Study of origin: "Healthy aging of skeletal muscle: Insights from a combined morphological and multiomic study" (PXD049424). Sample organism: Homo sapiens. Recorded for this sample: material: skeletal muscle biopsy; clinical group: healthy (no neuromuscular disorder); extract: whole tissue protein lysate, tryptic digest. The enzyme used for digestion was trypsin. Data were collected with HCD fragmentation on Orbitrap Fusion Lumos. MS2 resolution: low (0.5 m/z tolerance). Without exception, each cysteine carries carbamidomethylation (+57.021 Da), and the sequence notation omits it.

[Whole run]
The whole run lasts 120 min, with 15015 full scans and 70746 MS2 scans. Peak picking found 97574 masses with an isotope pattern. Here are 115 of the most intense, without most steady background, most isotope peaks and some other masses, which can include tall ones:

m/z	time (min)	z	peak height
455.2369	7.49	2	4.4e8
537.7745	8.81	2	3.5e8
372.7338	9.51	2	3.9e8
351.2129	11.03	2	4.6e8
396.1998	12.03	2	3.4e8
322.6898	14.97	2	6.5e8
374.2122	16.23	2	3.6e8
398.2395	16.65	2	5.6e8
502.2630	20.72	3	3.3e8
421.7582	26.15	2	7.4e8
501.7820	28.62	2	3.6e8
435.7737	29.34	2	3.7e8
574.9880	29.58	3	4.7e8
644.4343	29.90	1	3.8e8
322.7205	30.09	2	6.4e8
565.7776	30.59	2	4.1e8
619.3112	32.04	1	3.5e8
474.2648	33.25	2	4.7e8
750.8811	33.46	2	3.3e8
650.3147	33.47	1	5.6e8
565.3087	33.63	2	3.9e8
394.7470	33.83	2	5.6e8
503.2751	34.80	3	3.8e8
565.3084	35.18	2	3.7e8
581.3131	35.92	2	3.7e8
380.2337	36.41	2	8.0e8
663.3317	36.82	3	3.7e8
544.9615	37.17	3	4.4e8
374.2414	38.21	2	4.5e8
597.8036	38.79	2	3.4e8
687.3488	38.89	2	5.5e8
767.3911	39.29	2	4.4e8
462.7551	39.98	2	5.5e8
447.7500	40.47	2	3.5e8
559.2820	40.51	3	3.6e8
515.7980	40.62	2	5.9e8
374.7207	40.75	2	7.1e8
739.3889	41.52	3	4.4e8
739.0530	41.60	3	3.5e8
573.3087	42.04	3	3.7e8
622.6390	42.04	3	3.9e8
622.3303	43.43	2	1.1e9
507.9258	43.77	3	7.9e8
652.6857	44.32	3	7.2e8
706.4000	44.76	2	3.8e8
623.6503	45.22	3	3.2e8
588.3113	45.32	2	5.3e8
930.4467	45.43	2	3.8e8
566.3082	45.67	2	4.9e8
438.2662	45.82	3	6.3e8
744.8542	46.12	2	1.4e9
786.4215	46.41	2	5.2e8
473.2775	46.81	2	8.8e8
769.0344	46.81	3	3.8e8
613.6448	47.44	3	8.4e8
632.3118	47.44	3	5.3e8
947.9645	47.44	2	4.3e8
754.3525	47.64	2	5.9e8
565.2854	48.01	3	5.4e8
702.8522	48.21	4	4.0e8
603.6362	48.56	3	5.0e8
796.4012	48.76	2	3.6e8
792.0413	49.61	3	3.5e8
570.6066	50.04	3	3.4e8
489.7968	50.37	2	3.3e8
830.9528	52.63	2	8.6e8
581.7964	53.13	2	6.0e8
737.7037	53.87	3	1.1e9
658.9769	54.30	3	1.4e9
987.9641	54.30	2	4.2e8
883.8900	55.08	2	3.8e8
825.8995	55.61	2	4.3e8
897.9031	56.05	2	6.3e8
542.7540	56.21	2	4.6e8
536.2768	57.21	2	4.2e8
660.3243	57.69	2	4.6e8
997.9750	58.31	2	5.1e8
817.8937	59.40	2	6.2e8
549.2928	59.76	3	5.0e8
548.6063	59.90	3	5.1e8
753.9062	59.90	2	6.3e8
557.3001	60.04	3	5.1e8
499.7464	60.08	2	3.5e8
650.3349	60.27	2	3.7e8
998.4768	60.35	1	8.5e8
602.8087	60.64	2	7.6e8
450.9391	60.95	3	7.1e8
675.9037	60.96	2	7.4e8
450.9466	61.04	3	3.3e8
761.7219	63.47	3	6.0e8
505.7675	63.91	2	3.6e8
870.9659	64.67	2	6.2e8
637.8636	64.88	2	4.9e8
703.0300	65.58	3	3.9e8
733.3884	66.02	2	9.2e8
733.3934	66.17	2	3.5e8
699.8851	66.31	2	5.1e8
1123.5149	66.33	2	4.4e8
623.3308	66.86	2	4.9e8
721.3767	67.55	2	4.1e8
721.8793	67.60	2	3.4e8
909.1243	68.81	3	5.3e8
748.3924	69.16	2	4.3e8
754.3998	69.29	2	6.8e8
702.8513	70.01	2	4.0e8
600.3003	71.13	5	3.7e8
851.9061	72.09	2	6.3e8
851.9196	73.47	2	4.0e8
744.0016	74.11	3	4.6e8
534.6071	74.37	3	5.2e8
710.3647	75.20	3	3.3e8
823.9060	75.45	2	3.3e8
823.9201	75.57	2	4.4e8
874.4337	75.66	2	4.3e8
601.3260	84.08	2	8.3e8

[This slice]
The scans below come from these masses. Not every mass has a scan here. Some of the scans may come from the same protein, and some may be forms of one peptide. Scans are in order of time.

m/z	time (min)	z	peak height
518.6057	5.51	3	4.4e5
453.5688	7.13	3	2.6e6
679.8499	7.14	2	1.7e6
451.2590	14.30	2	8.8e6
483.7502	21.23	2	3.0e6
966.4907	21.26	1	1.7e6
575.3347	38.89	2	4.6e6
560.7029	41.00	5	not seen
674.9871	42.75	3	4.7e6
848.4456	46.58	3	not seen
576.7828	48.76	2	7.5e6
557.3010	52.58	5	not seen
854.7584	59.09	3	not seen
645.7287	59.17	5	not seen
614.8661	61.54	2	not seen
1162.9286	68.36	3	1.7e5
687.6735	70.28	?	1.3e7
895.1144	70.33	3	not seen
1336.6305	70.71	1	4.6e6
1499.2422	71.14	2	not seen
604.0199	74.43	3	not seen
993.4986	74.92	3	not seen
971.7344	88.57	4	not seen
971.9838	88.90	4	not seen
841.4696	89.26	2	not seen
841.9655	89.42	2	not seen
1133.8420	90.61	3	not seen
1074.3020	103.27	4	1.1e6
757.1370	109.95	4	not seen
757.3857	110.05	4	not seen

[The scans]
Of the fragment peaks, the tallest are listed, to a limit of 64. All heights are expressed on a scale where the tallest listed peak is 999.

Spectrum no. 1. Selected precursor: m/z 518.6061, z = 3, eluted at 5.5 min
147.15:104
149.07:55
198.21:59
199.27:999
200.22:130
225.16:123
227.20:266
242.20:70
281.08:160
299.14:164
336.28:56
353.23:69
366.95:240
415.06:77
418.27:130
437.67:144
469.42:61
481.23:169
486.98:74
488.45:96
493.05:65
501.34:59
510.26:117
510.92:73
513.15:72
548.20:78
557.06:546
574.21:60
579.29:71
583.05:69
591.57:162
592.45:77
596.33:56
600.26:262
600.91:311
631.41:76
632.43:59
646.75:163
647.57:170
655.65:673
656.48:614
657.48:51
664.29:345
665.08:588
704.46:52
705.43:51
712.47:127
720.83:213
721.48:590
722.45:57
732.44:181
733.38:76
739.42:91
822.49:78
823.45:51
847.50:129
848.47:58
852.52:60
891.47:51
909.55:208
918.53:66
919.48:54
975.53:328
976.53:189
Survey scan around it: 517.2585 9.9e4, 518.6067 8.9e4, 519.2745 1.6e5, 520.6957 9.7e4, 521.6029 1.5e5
What each peak is:
147.15	y1 +K
418.27	y3 +RD
631.41	y5 +NV
732.44	y6 +T
366.95	y6++
847.50	y7 +D
918.53	y8 +A
975.53	y9 +G
488.45	y9++
557.06	y10++ +H
600.26	y11++ +S
664.29	y12++ +Q
720.83	y13++ +L
481.23	y13+++
227.20	b2 +LL
579.29	b5 +QSH
822.49	b8 +GAD
646.75	b12++
704.46	b13++ +D
510.26	b10-H2O++
199.27	a2
733.38	y6 iso1
823.45	b8 iso1
848.47	y7 iso1
976.53	y9 iso1
Plausible peptides:
1) LLQSHGADTNVRDK (confidence 0.99)

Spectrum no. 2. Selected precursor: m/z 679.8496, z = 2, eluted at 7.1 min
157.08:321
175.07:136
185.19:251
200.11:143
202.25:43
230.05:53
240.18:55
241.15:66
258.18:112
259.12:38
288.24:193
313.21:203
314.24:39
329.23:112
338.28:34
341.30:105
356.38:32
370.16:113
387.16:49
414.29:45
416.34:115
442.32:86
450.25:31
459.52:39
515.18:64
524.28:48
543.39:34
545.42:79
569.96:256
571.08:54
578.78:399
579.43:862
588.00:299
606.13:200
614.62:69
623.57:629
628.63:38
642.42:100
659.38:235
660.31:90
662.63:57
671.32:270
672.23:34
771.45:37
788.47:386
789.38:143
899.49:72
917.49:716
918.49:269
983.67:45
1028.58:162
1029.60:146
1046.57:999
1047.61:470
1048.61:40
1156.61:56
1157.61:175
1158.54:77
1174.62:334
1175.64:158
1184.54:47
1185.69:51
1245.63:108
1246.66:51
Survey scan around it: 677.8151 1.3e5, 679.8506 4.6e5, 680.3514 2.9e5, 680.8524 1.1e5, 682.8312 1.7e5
What each peak is:
175.07	y1 +R
288.24	y2 +L
416.34	y3 +K
545.42	y4 +E
659.38	y5 +N
788.47	y6 +E
917.49	y7 +E
459.52	y7++
1046.57	y8 +E
1174.62	y9 +Q
588.00	y9++
1245.63	y10 +A
623.57	y10++
185.19	b2 +LA
313.21	b3 +Q
442.32	b4 +E
1184.54	b10
642.42	y5-NH3
771.45	y6-NH3
899.49	y7-H2O
450.25	y7-H2O++
1028.58	y8-H2O
1157.61	y9-NH3
578.78	y9-H2O++
157.08	a2
414.29	a4
543.39	a5
660.31	y5 iso1
789.38	y6 iso1
918.49	y7 iso1
1047.61	y8 iso1
1158.54	y9-NH3 iso1
1175.64	y9 iso1
1246.66	y10 iso1
Plausible peptides:
1) LAQEEENEKLR (confidence 0.99)

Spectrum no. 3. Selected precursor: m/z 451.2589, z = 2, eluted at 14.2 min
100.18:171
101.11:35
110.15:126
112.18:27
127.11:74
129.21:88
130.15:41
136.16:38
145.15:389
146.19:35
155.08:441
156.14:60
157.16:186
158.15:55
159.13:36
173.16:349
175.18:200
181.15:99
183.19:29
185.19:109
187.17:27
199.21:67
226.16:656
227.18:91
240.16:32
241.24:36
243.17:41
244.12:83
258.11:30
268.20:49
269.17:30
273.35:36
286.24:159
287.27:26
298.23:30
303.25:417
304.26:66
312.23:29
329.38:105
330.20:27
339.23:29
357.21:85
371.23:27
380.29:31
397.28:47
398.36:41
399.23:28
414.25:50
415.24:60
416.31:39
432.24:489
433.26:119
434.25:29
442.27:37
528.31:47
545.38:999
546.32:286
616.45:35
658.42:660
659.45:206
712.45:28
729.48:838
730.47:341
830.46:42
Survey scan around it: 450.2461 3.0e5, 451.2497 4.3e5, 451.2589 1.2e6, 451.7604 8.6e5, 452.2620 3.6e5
What each peak is:
175.18	y1 +R
303.25	y2 +Q
432.24	y3 +E
545.38	y4 +I
658.42	y5 +L
729.48	y6 +A
830.46	y7 +T
173.16	b2 +AT
244.12	b3 +A
357.21	b4 +L
157.16	y1-H2O
286.24	y2-NH3
414.25	y3-H2O
415.24	y3-NH3
528.31	y4-NH3
712.45	y6-NH3
155.08	b2-H2O
226.16	b3-H2O
339.23	b4-H2O
145.15	a2
433.26	y3 iso1
546.32	y4 iso1
659.45	y5 iso1
730.47	y6 iso1
Plausible peptides:
1) ATALIEQR (confidence 0.99)

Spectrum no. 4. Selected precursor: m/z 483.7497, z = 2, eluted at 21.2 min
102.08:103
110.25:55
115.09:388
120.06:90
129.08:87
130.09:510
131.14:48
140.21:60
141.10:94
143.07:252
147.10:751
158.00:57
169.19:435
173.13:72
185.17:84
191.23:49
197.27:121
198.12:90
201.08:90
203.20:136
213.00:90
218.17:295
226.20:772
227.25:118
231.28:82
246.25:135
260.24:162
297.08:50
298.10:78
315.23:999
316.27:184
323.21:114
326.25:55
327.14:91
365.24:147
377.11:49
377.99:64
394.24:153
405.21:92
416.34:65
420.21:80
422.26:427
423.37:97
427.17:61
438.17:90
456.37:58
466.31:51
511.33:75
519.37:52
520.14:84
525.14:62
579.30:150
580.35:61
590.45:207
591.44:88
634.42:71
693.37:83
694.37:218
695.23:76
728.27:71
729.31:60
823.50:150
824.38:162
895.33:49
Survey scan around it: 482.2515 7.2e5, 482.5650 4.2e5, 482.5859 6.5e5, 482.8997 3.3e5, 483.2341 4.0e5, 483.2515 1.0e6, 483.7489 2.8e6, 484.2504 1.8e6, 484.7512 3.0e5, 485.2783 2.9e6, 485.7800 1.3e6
What each peak is:
147.10	y1 +Q
218.17	y2 +A
315.23	y3 +P
511.33	y5 +PV
231.28	b2 +ET
456.37	b4 +PQ
129.08	y1-H2O
130.09	y1-NH3
201.08	y2-NH3
297.08	y3-H2O
298.10	y3-NH3
213.00	b2-H2O
438.17	b4-H2O
634.42	b6-H2O
102.08	a1
203.20	a2
Plausible peptides:
1) ETPQPVPAQ (confidence 0.98)

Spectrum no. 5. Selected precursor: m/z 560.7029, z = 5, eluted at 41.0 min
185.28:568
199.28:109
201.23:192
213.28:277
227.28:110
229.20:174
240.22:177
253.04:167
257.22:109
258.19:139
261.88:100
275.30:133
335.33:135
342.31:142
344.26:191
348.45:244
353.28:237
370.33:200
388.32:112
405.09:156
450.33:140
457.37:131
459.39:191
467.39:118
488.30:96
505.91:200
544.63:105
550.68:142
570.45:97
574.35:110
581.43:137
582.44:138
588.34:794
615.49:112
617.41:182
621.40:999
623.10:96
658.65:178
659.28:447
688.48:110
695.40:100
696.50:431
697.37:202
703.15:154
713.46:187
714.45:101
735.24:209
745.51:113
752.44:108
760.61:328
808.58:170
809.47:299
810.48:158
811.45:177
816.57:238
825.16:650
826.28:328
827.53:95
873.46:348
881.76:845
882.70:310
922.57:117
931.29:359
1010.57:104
What each peak is:
275.30	y2 +QK
388.32	y3 +L
459.39	y4 +A
617.41	y6 +SA
745.51	y7 +Q
816.57	y8 +A
873.46	y9 +G
1010.57	y10 +H
505.91	y10++
574.35	y11++ +H
703.15	y13++ +EK
760.61	y14++ +D
825.16	y15++ +E
881.76	y16++ +L
588.34	y16+++
931.29	y17++ +V
621.40	y17+++
257.22	b2 +QK
370.33	b3 +L
467.39	b4 +P
713.46	b6 +MD
258.19	y2-NH3
240.22	b2-NH3
353.28	b3-NH3
450.33	b4-NH3
581.43	b5-NH3
695.40	b6-H2O
809.47	b7-NH3
229.20	a2
342.31	a3
570.45	a5
696.50	y19+++ or b6-NH3
714.45	b6 iso1
810.48	b7-NH3 iso1
Plausible peptides:
1) QKLPMDLLVLEDEKHHGAQSAALQK (confidence 0.99)

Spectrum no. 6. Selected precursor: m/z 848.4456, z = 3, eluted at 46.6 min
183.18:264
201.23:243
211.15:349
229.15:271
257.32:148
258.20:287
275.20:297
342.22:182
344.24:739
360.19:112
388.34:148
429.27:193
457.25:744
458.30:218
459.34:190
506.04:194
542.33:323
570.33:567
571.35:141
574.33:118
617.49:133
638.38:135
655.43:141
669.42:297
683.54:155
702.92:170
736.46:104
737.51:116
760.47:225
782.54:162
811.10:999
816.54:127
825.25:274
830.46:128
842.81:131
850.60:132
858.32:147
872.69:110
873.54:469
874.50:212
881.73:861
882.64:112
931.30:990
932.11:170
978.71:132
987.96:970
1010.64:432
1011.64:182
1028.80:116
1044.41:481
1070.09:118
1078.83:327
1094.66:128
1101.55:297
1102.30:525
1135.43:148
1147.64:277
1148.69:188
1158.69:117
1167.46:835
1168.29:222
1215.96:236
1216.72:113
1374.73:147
Compared with scan 5, the neutral mass is about 256.16 Da lighter. Shared peaks include scan 5's y9, y10, y11++, y13++, y14++, y15++, y16++ and y17++. Moved by the same mass: that scan's b4 to 211.15 (b2 here), b6 to 457.25 (b4 here).
What each peak is:
275.20	y2 +QK
388.34	y3 +L
459.34	y4 +A
617.49	y6 +SA
816.54	y8 +AQ
873.54	y9 +G
1010.64	y10 +H
1147.64	y11 +H
574.33	y11++
638.38	y12++ +K
702.92	y13++ +E
760.47	y14++ +D
825.25	y15++ +E
881.73	y16++ +L
931.30	y17++ +V
987.96	y18++ +L
1044.41	y19++ +L
1101.55	y20++ +D
1167.46	y21++ +M
1215.96	y22++ +P
811.10	y22+++
211.15	b2 +LP
342.22	b3 +M
457.25	b4 +D
570.33	b5 +L
683.54	b6 +L
782.54	b7 +V
1078.83	b20++
1135.43	b21++ +L
258.20	y2-NH3
978.71	y18-H2O++
183.18	a2
429.27	a4
542.33	a5
655.43	a6
842.81	parent-H2O+++
458.30	b4 iso1
571.35	b5 iso1
874.50	y9 iso1
1011.64	y10 iso1
1148.69	y11 iso1
Plausible peptides:
1) LPMDLLVLEDEKHHGAQSAALQK (confidence 0.99)

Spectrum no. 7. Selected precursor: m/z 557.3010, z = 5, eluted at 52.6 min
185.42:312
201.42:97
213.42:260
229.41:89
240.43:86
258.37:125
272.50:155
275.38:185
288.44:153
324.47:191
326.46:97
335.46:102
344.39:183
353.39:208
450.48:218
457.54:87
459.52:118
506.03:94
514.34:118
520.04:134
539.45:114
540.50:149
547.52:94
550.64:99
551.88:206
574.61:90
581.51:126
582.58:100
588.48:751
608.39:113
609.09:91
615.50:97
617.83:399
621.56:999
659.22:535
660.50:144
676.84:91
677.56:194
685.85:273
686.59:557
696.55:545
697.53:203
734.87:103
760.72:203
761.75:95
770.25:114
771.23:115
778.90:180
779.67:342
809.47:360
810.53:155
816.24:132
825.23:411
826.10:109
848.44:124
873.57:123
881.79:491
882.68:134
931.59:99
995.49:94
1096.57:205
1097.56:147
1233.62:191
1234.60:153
Relative to scan 5, this peptide measures about 17.01 Da lighter. Shared peaks include that scan's y2, y4, y9, y10++, y11++, y14++, y15++ and y16++. Moved by the same mass: scan 5's b2 to 240.43, b3 to 353.39, b4 to 450.48, b6 to 696.55.
What each peak is:
275.38	y2 +QK
459.52	y4 +AL
873.57	y9
506.03	y10++ +H
574.61	y11++ +H
760.72	y14++ +DEK
825.23	y15++ +E
881.79	y16++ +L
778.90	y21+++
240.43	b2 +[-17.0265]-QK
353.39	b3 +L
450.48	b4 +P
581.51	b5 +M
696.55	b6 +D
258.37	y2-NH3
816.24	y15-H2O++
809.47	b7 or b14-H2O++
697.53	b6 iso1
Plausible peptides:
1) [-17.0265]-QKLPMDLLVLEDEKHHGAQSAALQK (confidence 0.90)

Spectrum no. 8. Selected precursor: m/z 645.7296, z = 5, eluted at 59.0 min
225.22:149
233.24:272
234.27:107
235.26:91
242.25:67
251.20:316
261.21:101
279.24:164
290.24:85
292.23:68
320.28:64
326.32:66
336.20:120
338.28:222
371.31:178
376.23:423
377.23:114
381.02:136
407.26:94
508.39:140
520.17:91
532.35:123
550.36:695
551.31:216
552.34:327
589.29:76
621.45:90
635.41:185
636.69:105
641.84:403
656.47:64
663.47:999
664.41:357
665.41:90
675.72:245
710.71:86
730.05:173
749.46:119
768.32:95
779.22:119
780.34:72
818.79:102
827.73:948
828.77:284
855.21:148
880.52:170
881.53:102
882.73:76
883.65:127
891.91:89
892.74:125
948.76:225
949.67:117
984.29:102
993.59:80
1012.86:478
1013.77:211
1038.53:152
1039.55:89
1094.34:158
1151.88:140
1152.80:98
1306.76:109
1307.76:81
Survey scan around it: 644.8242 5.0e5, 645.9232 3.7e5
What each peak is:
234.27	y2 +SK
371.31	y3 +H
508.39	y4 +H
621.45	y5 +L
749.46	y6 +Q
880.52	y7 +M
993.59	y8 +I
1306.76	y11 +NAQ
710.71	y12++ +I
779.22	y13++ +H
827.73	y14++ +P
552.34	y14+++
948.76	y16++ +LE
984.29	y17++ +A
1012.86	y18++ +G
675.72	y18+++
1094.34	y19++ +Y
730.05	y19+++
1151.88	y20++ +D
768.32	y20+++
225.22	b2 +HS
338.28	b3 +L
550.36	b5 +PD
663.47	b6 +L
381.02	b7++ +P
1038.53	b9 +YD
320.28	b3-H2O
532.35	b5-H2O
635.41	a6
551.31	b5 iso1
664.41	b6 iso1
881.53	y7 iso1
1039.55	b9 iso1
1307.76	y11 iso1
Plausible peptides:
1) HSLPDLPYDYGALEPHINAQIMQLHHSK (confidence 0.90)

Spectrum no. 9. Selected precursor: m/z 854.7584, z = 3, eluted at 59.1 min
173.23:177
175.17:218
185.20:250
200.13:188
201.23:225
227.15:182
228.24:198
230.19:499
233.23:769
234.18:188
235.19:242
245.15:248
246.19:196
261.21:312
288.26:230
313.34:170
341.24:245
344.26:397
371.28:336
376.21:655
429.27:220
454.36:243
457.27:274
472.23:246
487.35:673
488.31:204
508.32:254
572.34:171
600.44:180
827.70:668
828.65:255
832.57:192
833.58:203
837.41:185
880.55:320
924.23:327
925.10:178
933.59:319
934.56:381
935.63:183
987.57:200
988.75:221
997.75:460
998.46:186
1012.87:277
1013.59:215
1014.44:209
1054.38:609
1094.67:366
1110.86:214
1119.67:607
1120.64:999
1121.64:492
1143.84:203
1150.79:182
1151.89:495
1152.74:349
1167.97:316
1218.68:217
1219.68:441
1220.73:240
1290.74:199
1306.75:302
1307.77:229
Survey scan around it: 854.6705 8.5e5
Relative to scan 8, the neutral mass is about 662.36 Da lighter. The peaks in common include scan 8's y2, y3, y4, y7, y11, y14++, y18++ and y20++. Moved by the same mass: scan 8's b9 to 376.21 (b3 here).
What each peak is:
234.18	y2 +SK
371.28	y3 +H
508.32	y4 +H
880.55	y7 +MQL
1121.64	y9 +QI
1306.75	y11 +NA
827.70	y14++ +PHI
1012.87	y18++
1151.89	y20++ +DY
261.21	b2 +PY
376.21	b3 +D
572.34	b10++
233.23	a2
1307.77	y11 iso1
Plausible peptides:
1) PYDYGALEPHINAQIMQLHHSK (confidence 0.99)

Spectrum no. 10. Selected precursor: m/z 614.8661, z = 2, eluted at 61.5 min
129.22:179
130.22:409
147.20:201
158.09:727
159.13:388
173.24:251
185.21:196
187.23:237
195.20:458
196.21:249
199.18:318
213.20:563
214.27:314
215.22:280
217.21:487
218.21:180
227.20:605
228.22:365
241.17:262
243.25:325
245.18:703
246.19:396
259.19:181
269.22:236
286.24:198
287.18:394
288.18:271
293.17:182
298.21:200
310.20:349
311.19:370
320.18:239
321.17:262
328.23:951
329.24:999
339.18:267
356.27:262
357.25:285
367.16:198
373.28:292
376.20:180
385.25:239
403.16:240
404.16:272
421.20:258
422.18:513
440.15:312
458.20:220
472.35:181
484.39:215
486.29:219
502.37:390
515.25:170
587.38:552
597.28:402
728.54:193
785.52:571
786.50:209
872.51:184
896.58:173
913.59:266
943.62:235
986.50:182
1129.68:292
What each peak is: no ion series assigned
Plausible peptides: unknown

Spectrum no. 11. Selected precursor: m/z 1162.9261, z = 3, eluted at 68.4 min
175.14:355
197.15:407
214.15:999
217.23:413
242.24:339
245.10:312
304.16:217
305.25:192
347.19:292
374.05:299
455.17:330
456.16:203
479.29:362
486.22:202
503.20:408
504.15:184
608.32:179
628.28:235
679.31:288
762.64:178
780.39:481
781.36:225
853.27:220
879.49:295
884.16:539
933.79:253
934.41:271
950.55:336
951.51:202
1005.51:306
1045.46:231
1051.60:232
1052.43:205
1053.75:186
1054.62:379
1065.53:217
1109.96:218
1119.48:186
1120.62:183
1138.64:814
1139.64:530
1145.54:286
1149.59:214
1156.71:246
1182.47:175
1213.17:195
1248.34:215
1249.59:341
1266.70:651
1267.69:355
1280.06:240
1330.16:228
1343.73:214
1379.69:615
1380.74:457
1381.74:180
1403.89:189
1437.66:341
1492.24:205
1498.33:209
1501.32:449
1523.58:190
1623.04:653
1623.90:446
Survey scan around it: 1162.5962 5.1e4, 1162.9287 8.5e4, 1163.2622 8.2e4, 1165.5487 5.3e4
What each peak is:
305.25	y3 +GTK
479.29	y5 +SS
679.31	y7 +TV
780.39	y8 +T
879.49	y9 +V
950.55	y10 +A
1051.60	y11 +T
1138.64	y12 +S
1266.70	y13 +Q
1379.69	y14 +I
1156.71	y23++
1330.16	y26++ +PLH
1501.32	y30++
242.24	b2 +QI
486.22	b4 +PF
1054.62	b20++
1492.24	y30-H2O++
1343.73	b13-H2O
1045.46	b20-H2O++
214.15	a2
781.36	y8 iso1
951.51	y10 iso1
1139.64	y12 iso1
1267.69	y13 iso1
Plausible peptides:
1) QIPFPSGTPLHAN[+0.9840]SMVSENVIQSTAVTTVSSGTK (confidence 0.35)
2) QIPFPSGTPLHANSMVSEN[+0.9840]VIQSTAVTTVSSGTK (confidence 0.25)
3) QIPFPSGTPLHANSMVSENVIQSTAVTTVSSGTK with an M+1 precursor (confidence 0.15)

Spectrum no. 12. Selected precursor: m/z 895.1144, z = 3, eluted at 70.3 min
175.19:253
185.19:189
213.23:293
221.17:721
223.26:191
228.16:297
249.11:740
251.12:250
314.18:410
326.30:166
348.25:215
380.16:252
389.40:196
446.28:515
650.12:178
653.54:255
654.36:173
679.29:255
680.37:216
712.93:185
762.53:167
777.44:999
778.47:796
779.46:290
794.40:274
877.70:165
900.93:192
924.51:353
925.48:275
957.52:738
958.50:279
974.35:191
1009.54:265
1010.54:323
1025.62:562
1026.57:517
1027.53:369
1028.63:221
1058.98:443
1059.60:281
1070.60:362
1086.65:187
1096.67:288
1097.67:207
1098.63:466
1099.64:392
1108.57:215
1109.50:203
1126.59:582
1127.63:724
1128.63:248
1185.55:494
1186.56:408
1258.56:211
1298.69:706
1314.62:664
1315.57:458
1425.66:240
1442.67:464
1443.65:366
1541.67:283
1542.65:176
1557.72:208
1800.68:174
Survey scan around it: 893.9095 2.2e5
What each peak is: no ion series assigned
Plausible peptides: unknown

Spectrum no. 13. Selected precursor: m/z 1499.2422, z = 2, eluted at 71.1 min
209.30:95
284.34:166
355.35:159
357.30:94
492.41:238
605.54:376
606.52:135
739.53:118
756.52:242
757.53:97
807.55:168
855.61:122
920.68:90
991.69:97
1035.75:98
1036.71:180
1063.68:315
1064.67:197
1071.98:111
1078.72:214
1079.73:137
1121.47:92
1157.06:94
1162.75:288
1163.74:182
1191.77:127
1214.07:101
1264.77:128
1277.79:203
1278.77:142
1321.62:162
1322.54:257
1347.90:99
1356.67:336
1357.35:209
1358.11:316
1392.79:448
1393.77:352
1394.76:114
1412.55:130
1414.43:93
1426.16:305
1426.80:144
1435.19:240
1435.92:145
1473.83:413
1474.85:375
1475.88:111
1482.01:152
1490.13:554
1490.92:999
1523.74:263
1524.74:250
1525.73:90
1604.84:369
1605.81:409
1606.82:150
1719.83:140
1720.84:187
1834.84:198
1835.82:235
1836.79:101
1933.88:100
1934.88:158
What each peak is:
284.34	y2 +HK
355.35	y3 +A
492.41	y4 +H
605.54	y5 +L
807.55	y7 +SD
920.68	y8 +L
991.69	y9 +A
1078.72	y10 +S
1191.77	y11 +L
1474.85	y14 +PN[+0.9840]A
1605.81	y15 +M
1720.84	y16 +D
1036.71	y19++ +HVD
1264.77	y24++
1356.67	y26++ +AL
1414.43	y27++ +D
357.30	b4
756.52	b8
855.61	b9 +V
1063.68	b11 +AH
1162.75	b12 +V
1277.79	b13 +D
1392.79	b14 +D
1523.74	b15 +M
1358.11	b27++
1426.16	b28++ +H
1347.90	y26-H2O++
739.53	b8-NH3
1035.75	a11
1490.13	parent-H2O++
606.52	y5 iso1
757.53	b8 iso1
1064.67	b11 iso1
1079.73	y10 iso1
1163.74	b12 iso1
1278.77	b13 iso1
1393.77	b14 iso1
1475.88	y14 iso1
1524.74	b15 iso1
1606.82	y15 iso1
Plausible peptides:
1) VADALTNAVAHVDDMPN[+0.9840]ALSALSDLHAHK (confidence 0.75)

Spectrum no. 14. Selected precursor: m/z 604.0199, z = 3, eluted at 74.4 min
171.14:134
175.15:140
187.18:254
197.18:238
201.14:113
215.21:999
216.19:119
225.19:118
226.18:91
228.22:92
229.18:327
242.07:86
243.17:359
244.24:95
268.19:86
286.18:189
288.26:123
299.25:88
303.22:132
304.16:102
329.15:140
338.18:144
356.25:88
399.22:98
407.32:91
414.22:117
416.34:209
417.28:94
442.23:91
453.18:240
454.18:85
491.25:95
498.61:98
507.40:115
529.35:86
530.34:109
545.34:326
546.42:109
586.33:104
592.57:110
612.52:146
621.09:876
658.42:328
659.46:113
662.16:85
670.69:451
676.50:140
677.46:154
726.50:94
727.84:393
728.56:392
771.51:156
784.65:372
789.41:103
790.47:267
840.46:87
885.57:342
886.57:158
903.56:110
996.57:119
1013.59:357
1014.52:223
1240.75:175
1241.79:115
What each peak is:
303.22	y2 +RK
416.34	y3 +L
545.34	y4 +E
658.42	y5 +I
771.51	y6 +L
885.57	y7 +N
1013.59	y8 +Q
507.40	y8++
592.57	y10++ +GI
1240.75	y11 +G
621.09	y11++
670.69	y12++ +V
727.84	y13++ +D
784.65	y14++ +I
243.17	b2 +EI
356.25	b3 +I
286.18	y2-NH3
996.57	y8-NH3
225.19	b2-H2O
338.18	b3-H2O
453.18	b4-H2O
215.21	a2
399.22	b8++ or y3-NH3
454.18	b4-H2O iso1
546.42	y4 iso1
659.46	y5 iso1
886.57	y7 iso1
1014.52	y8 iso1
1241.79	y11 iso1
Plausible peptides:
1) EIIDVGGIQNLIELRK (confidence 0.99)

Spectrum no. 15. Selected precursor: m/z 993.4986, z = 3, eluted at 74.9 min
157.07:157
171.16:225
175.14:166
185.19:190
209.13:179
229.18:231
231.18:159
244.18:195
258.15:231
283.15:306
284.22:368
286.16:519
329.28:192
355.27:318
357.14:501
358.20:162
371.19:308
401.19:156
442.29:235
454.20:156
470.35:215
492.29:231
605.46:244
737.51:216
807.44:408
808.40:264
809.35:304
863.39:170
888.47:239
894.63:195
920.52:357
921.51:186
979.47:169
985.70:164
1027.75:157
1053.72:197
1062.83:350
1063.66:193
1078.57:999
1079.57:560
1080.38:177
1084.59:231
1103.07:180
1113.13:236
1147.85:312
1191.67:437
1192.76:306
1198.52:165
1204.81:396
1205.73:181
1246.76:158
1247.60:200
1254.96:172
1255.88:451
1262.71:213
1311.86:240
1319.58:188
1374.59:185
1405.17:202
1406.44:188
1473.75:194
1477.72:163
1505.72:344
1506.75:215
What each peak is:
284.22	y2 +HK
355.27	y3 +A
492.29	y4 +H
605.46	y5 +L
807.44	y7 +SD
920.52	y8 +L
1078.57	y10 +SA
1191.67	y11 +L
1262.71	y12 +A
1473.75	y14 +PN
737.51	y14++
1062.83	y20++
1147.85	y22++ +AV
1204.81	y23++ +N
1254.96	y24++ +T
1311.86	y25++ +L
1405.17	y27++ +DA
171.16	b2 +VA
286.16	b3 +D
357.14	b4 +A
470.35	b5 +L
1374.59	b14
1505.72	b15 +M
894.63	b18++ +PNA
1053.72	y20-H2O++
1103.07	y21-H2O++
985.70	b20-H2O++
258.15	a3
442.29	a5
358.20	b4 iso1
808.40	y7 iso1
921.51	y8 iso1
1079.57	y10 iso1
1192.76	y11 iso1
1506.75	b15 iso1
Plausible peptides:
1) VADALTNAVAHVDD[-18.0106]MPNALSALSDLHAHK (confidence 0.45)
2) VADALTNAVAHVD[-18.0106]DMPNALSALSDLHAHK (confidence 0.45)

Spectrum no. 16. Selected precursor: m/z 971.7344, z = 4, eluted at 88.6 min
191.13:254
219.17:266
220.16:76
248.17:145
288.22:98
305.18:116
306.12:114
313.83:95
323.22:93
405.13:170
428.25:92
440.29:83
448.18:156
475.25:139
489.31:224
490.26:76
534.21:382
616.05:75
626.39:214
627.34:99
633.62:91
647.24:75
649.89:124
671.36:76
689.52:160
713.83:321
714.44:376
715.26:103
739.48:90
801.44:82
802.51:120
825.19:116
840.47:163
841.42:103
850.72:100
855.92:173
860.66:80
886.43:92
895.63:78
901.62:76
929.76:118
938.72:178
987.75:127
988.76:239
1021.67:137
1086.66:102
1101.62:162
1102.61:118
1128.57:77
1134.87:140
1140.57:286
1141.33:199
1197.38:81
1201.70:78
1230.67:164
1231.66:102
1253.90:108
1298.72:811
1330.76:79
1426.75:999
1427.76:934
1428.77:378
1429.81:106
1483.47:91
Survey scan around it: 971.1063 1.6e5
What each peak is:
489.31	y5
626.39	y6 +H
313.83	y6++
739.48	y7 +I
840.47	y8 +T
1101.62	y10 +NF
1230.67	y11 +E
616.05	y11++
1426.75	y13 +PV
713.83	y13++
850.72	y16++ +SSV
988.76	y28+++
1140.57	y33+++
219.17	b2 +SM
288.22	b3-H2O
448.18	b4-H2O
191.13	a2
490.26	y5 iso1
627.34	y6 iso1
841.42	y8 iso1
1102.61	y10 iso1
1231.66	y11 iso1
1427.76	y13 iso1
Plausible peptides:
1) SMSCPSTGLTEDILTHIGNVASSVPVENFTIHGGLSR (confidence 0.90)

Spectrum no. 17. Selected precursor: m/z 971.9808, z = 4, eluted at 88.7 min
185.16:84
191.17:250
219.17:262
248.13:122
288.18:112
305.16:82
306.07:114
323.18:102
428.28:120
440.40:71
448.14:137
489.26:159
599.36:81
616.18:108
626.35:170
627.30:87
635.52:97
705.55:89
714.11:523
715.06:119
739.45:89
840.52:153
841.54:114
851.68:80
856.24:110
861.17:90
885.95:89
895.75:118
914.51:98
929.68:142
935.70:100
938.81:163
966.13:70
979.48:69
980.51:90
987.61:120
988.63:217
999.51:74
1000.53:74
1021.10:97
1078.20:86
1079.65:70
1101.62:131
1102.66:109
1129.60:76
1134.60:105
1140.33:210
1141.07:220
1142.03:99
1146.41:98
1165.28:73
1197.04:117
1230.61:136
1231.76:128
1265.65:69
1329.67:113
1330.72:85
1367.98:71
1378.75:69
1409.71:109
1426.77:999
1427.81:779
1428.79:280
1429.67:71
What each peak is:
489.26	y5
626.35	y6 +H
739.45	y7 +I
840.52	y8 +T
987.61	y9 +F
1101.62	y10 +N
1230.61	y11 +E
1329.67	y12 +V
1426.77	y13 +P
714.11	y13++
885.95	y17++
935.70	y18++ +V
1021.10	y20++ +GN
1146.41	y22++ +HI
1197.04	y23++ +T
988.63	y28+++
1140.33	y33+++
219.17	b2 +SM
306.07	b3 +S
1409.71	y13-NH3
288.18	b3-H2O
448.14	b4-H2O
191.17	a2
627.30	y6 iso1
1102.66	y10 iso1
1231.76	y11 iso1
1330.72	y12 iso1
1427.81	y13 iso1
Plausible peptides:
1) SMSCPSTGLTEDILTHIGNVASSVPVENFTIHGGLSR with an M+1 precursor (confidence 0.65)
2) SMSCPSTGLTEDILTHIGN[+0.9840]VASSVPVENFTIHGGLSR (confidence 0.20)

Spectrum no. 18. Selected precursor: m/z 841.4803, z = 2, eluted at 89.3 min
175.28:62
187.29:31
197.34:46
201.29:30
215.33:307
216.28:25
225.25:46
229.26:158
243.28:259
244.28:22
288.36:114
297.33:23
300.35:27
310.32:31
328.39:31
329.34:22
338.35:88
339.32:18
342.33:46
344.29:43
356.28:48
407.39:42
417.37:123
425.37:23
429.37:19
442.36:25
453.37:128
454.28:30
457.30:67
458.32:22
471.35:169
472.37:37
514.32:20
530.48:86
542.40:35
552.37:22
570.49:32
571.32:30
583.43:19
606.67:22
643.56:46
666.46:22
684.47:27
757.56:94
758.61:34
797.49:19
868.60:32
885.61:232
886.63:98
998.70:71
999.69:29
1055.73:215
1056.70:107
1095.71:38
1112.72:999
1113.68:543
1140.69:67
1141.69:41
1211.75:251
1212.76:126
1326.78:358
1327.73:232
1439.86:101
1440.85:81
Against scan 14, the neutral mass is about 128.09 Da lighter. The peaks in common include that scan's b2 and b3. Moved by the same mass: scan 14's y2 to 175.28 (y1 here), y3 to 288.36 (y2 here), y4 to 417.37 (y3 here), y5 to 530.48 (y4 here), y6 to 643.56 (y5 here).
What each peak is:
175.28	y1 +R
288.36	y2 +L
417.37	y3 +E
530.48	y4 +I
643.56	y5 +L
757.56	y6 +N
885.61	y7 +Q
998.70	y8 +I
1055.73	y9 +G
1112.72	y10 +G
1211.75	y11 +V
606.67	y11++
1326.78	y12 +D
1439.86	y13 +I
243.28	b2 +EI
356.28	b3 +I
471.35	b4 +D
570.49	b5 +V
684.47	b7 +GG
797.49	b8 +I
868.60	y7-NH3
1095.71	y10-NH3
225.25	b2-H2O
338.35	b3-H2O
453.37	b4-H2O
552.37	b5-H2O
666.46	b7-H2O
215.33	a2
328.39	a3
542.40	a5
472.37	b4 iso1
758.61	y6 iso1
886.63	y7 iso1
999.69	y8 iso1
1056.70	y9 iso1
1113.68	y10 iso1
1212.76	y11 iso1
1327.73	y12 iso1
1440.85	y13 iso1
Plausible peptides:
1) EIIDVGGIQNLIELR (confidence 0.99)

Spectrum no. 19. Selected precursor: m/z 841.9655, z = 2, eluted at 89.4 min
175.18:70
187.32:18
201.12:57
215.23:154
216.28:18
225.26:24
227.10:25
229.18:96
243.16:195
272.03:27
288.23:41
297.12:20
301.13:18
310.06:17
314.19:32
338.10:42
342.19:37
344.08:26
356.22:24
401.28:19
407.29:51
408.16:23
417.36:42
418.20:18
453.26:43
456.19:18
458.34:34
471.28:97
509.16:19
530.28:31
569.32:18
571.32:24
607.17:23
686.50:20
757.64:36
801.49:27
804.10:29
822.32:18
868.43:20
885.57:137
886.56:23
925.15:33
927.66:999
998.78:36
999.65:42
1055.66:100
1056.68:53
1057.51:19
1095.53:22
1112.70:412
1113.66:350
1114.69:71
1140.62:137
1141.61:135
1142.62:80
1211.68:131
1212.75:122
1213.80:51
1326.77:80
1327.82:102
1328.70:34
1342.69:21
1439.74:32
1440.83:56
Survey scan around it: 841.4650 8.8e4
What each peak is:
175.18	y1 +R
288.23	y2 +L
417.36	y3 +E
530.28	y4 +I
757.64	y6 +NL
999.65	y8 +IQ[+0.9840]
1113.66	y10 +GG
1212.75	y11 +V
1327.82	y12 +D
1440.83	y13 +I
243.16	b2 +EI
356.22	b3 +I
471.28	b4 +D
225.26	b2-H2O
453.26	b4-H2O
215.23	a2
1114.69	y10 iso1
1213.80	y11 iso1
1328.70	y12 iso1
Plausible peptides:
1) EIIDVGGIQ[+0.9840]NLIELR (confidence 0.45)
2) EIIDVGGIQN[+0.9840]LIELR (confidence 0.10)
3) EIIDVGGIQNLIELR with an M+1 precursor (confidence 0.10)

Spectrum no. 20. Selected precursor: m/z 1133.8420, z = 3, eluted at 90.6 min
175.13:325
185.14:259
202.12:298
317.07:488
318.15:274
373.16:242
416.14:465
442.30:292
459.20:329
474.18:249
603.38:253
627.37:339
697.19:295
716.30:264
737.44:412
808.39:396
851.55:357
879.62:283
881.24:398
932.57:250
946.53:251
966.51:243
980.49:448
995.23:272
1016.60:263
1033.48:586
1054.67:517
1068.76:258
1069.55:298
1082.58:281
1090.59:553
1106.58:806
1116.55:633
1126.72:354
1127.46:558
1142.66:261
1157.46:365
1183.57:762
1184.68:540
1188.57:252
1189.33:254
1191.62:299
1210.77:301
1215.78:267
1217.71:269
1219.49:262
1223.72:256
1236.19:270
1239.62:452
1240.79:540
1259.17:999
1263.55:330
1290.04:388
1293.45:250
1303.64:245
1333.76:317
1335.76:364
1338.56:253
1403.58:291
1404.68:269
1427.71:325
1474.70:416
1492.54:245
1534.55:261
What each peak is:
175.13	y1 +R
851.55	y7
966.51	y8 +D
1403.58	y12
1534.55	y13 +M
881.24	y15++ +LL
1068.76	y19++
1126.72	y20++ +D
1239.62	y22++ +IL
1492.54	y26++
995.23	y26+++
202.12	b2 +NS
317.07	b3 +D
416.14	b4 +V
185.14	b2-NH3
1127.46	parent-H2O+++
1404.68	y12 iso1
Plausible peptides:
1) NSDVMDCVILDDGGFLLMANHDDYTNQIGR with an M+1 precursor (confidence 0.45)
2) NSDVMDCVILDDGGFLLMANHDDYTNQ[+0.9840]IGR (confidence 0.15)
3) NSDVMDCVILDDGGFLLMAN[+0.9840]HDDYTNQIGR (confidence 0.10)
4) NSDVMDCVILDDGGFLLMANHDDYTN[+0.9840]QIGR (confidence 0.05)

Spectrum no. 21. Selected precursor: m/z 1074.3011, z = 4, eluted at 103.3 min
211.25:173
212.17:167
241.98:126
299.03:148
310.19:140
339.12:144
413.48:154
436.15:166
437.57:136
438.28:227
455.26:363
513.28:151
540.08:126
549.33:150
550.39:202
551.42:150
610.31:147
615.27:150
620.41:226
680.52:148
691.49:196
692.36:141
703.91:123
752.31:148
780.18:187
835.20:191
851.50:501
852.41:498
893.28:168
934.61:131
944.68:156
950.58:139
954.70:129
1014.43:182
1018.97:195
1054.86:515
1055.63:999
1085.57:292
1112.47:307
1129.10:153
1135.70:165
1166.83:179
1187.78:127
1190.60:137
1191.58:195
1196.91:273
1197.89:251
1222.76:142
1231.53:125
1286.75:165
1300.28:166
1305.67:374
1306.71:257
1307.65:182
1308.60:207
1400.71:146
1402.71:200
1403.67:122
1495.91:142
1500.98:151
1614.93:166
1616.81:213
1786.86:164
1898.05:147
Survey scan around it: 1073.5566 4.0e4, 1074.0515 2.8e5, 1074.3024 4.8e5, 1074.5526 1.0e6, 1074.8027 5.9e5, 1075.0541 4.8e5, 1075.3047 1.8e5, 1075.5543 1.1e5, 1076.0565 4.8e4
What each peak is:
310.19	y2 +YK
438.28	y3 +Q
551.42	y4 +L
1085.57	y8
1400.71	y10 +WE
1614.93	y12 +DV
893.28	y14++ +GI
1898.05	y15 +L
1054.86	y17++ +PL
1616.81	y28++
436.15	b4
549.33	b5 +I
620.41	b6 +A
691.49	b7 +A
851.50	b8 +C
1190.60	b11 +PNQ
1305.67	b12 +D
1402.71	b13 +P
1306.71	b12 iso1
1403.67	b13 iso1
Plausible peptides:
1) GHLQIAACPNQDPLQGTTGLIPLLGIDVWEHAYYLQYK with an M+1 precursor (confidence 0.80)

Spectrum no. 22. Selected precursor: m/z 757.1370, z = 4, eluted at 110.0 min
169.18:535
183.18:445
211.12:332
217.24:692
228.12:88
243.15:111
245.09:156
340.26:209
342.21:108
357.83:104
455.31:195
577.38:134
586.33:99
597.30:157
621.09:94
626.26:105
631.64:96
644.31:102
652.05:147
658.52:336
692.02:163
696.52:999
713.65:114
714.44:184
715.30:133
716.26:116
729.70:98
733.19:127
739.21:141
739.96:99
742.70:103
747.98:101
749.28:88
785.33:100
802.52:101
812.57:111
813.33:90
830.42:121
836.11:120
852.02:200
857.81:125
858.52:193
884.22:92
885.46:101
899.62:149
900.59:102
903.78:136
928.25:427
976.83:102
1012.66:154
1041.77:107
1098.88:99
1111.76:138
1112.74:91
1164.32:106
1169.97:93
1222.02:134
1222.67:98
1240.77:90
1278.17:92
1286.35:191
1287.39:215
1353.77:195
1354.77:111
What each peak is:
577.38	y5
714.44	y6 +H
357.83	y6++
785.33	y7 +A
899.62	y8 +N
1012.66	y9 +I
1111.76	y10 +V
1240.77	y11 +E
621.09	y11++
1353.77	y12 +L
802.52	y14++ +HI
903.78	y16++ +TT
652.05	y17+++ +F
1041.77	y18++ +E
1098.88	y19++ +N
1164.32	y20++ +M
1286.35	y22++ +ED
928.25	y24+++ +PL
245.09	b2 +IM
342.21	b3 +P
455.31	b4 +L
830.42	b7 +EDM
1222.67	y11-H2O
217.24	a2
900.59	y8 iso1
1112.74	y10 iso1
1354.77	y12 iso1
Plausible peptides:
1) IMPLEDMNEFTTHILEVINAHMVLSK (confidence 0.99)

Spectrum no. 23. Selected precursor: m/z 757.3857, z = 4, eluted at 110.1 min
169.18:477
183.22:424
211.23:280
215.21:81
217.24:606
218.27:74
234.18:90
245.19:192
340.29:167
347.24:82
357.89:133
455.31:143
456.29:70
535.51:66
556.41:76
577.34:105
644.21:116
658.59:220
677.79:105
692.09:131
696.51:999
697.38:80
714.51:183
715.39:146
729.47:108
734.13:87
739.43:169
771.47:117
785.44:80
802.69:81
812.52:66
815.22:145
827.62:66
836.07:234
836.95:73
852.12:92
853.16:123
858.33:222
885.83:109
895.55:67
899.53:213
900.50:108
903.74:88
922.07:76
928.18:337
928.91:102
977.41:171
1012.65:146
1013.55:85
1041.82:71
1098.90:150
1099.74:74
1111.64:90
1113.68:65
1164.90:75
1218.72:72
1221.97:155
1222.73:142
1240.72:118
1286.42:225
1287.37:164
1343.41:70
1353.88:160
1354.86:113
What each peak is:
234.18	y2 +SK
347.24	y3 +L
577.34	y5 +MV
714.51	y6 +H
357.89	y6++
785.44	y7 +A
899.53	y8 +N
1012.65	y9 +I
1111.64	y10 +V
1240.72	y11 +E
1353.88	y12 +L
734.13	y13++ +I
802.69	y14++ +H
535.51	y14+++
853.16	y15++ +T
903.74	y16++ +T
977.41	y17++ +F
1041.82	y18++ +E
1098.90	y19++ +N
1221.97	y21++ +DM
1286.42	y22++ +E
928.18	y24+++ +PL
245.19	b2 +IM
455.31	b4 +PL
696.51	y6-H2O
812.52	b7-H2O
771.47	b13-H2O++
217.24	a2
697.38	y6-H2O iso1
900.50	y8 iso1
1013.55	y9 iso1
1354.86	y12 iso1
Plausible peptides:
1) IMPLEDMNEFTTHILEVINAHMVLSK with an M+1 precursor (confidence 0.75)
2) IMPLEDMN[+0.9840]EFTTHILEVINAHMVLSK (confidence 0.10)

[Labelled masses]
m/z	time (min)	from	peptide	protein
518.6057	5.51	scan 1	LLQSHGADTNVRDK	ANKRD2
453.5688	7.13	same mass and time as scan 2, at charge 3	LAQEEENEKLR	ANKRD2
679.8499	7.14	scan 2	LAQEEENEKLR	ANKRD2
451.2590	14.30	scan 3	ATALIEQR	ANKRD2
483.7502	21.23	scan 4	ETPQPVPAQ	ANKRD2
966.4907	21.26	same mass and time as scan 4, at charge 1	ETPQPVPAQ	ANKRD2
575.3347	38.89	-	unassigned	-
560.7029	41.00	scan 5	QKLPMDLLVLEDEKHHGAQSAALQK	ANKRD2
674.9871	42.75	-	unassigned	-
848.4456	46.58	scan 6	LPMDLLVLEDEKHHGAQSAALQK	ANKRD2
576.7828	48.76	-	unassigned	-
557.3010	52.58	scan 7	[-17.0265]-QKLPMDLLVLEDEKHHGAQSAALQK	ANKRD2
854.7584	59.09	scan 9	PYDYGALEPHINAQIMQLHHSK	SOD2
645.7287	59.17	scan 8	HSLPDLPYDYGALEPHINAQIMQLHHSK	SOD2
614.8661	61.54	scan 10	unassigned	-
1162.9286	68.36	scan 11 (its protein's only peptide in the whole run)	QIPFPSGTPLHAN[+0.9840]SMVSENVIQSTAVTTVSSGTK (only a guess)	AIMP1, if the peptide is right (rests on one peptide)
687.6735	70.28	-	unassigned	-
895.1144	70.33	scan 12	unassigned	-
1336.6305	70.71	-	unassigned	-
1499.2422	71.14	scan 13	VADALTNAVAHVDDMPN[+0.9840]ALSALSDLHAHK (uncertain)	HBA1 (or a close relative), if the peptide is right
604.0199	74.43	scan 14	EIIDVGGIQNLIELRK	ANKRD2
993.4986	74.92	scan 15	VADALTNAVAHVDD[-18.0106]MPNALSALSDLHAHK (site uncertain)	HBA1 (or a close relative)
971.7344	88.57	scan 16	SMSCPSTGLTEDILTHIGNVASSVPVENFTIHGGLSR	OGDH
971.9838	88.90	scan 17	SMSCPSTGLTEDILTHIGNVASSVPVENFTIHGGLSR with an M+1 precursor (uncertain)	OGDH
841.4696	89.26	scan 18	EIIDVGGIQNLIELR	ANKRD2
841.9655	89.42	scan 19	EIIDVGGIQ[+0.9840]NLIELR (only a guess)	ANKRD2, if the peptide is right
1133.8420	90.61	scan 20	NSDVMDCVILDDGGFLLMANHDDYTNQIGR with an M+1 precursor (only a guess)	CACNA2D1, if the peptide is right
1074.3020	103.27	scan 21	GHLQIAACPNQDPLQGTTGLIPLLGIDVWEHAYYLQYK with an M+1 precursor (uncertain)	SOD2, if the peptide is right
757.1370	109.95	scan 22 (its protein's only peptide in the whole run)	IMPLEDMNEFTTHILEVINAHMVLSK	RPA2 (rests on one peptide)
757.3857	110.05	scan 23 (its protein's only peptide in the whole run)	IMPLEDMNEFTTHILEVINAHMVLSK with an M+1 precursor (uncertain)	RPA2 (rests on one peptide)

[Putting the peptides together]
- Scans 1, 2, 3, 4, 5, 6, 7, 14 and 18: 8 peptides of Ankyrin repeat domain-containing protein 2 (ANKRD2, Q9GZV1). These scans cover residues 41-59, 64-88, 105-120, 232-245 and 352-360 of its 360 residues. Scan 19 may belong here too.
- Scans 8 and 9: 2 peptides of Superoxide dismutase [Mn], mitochondrial (SOD2, P04179). These scans cover residues 26-53 of its 222 residues. Scan 21 may belong here too.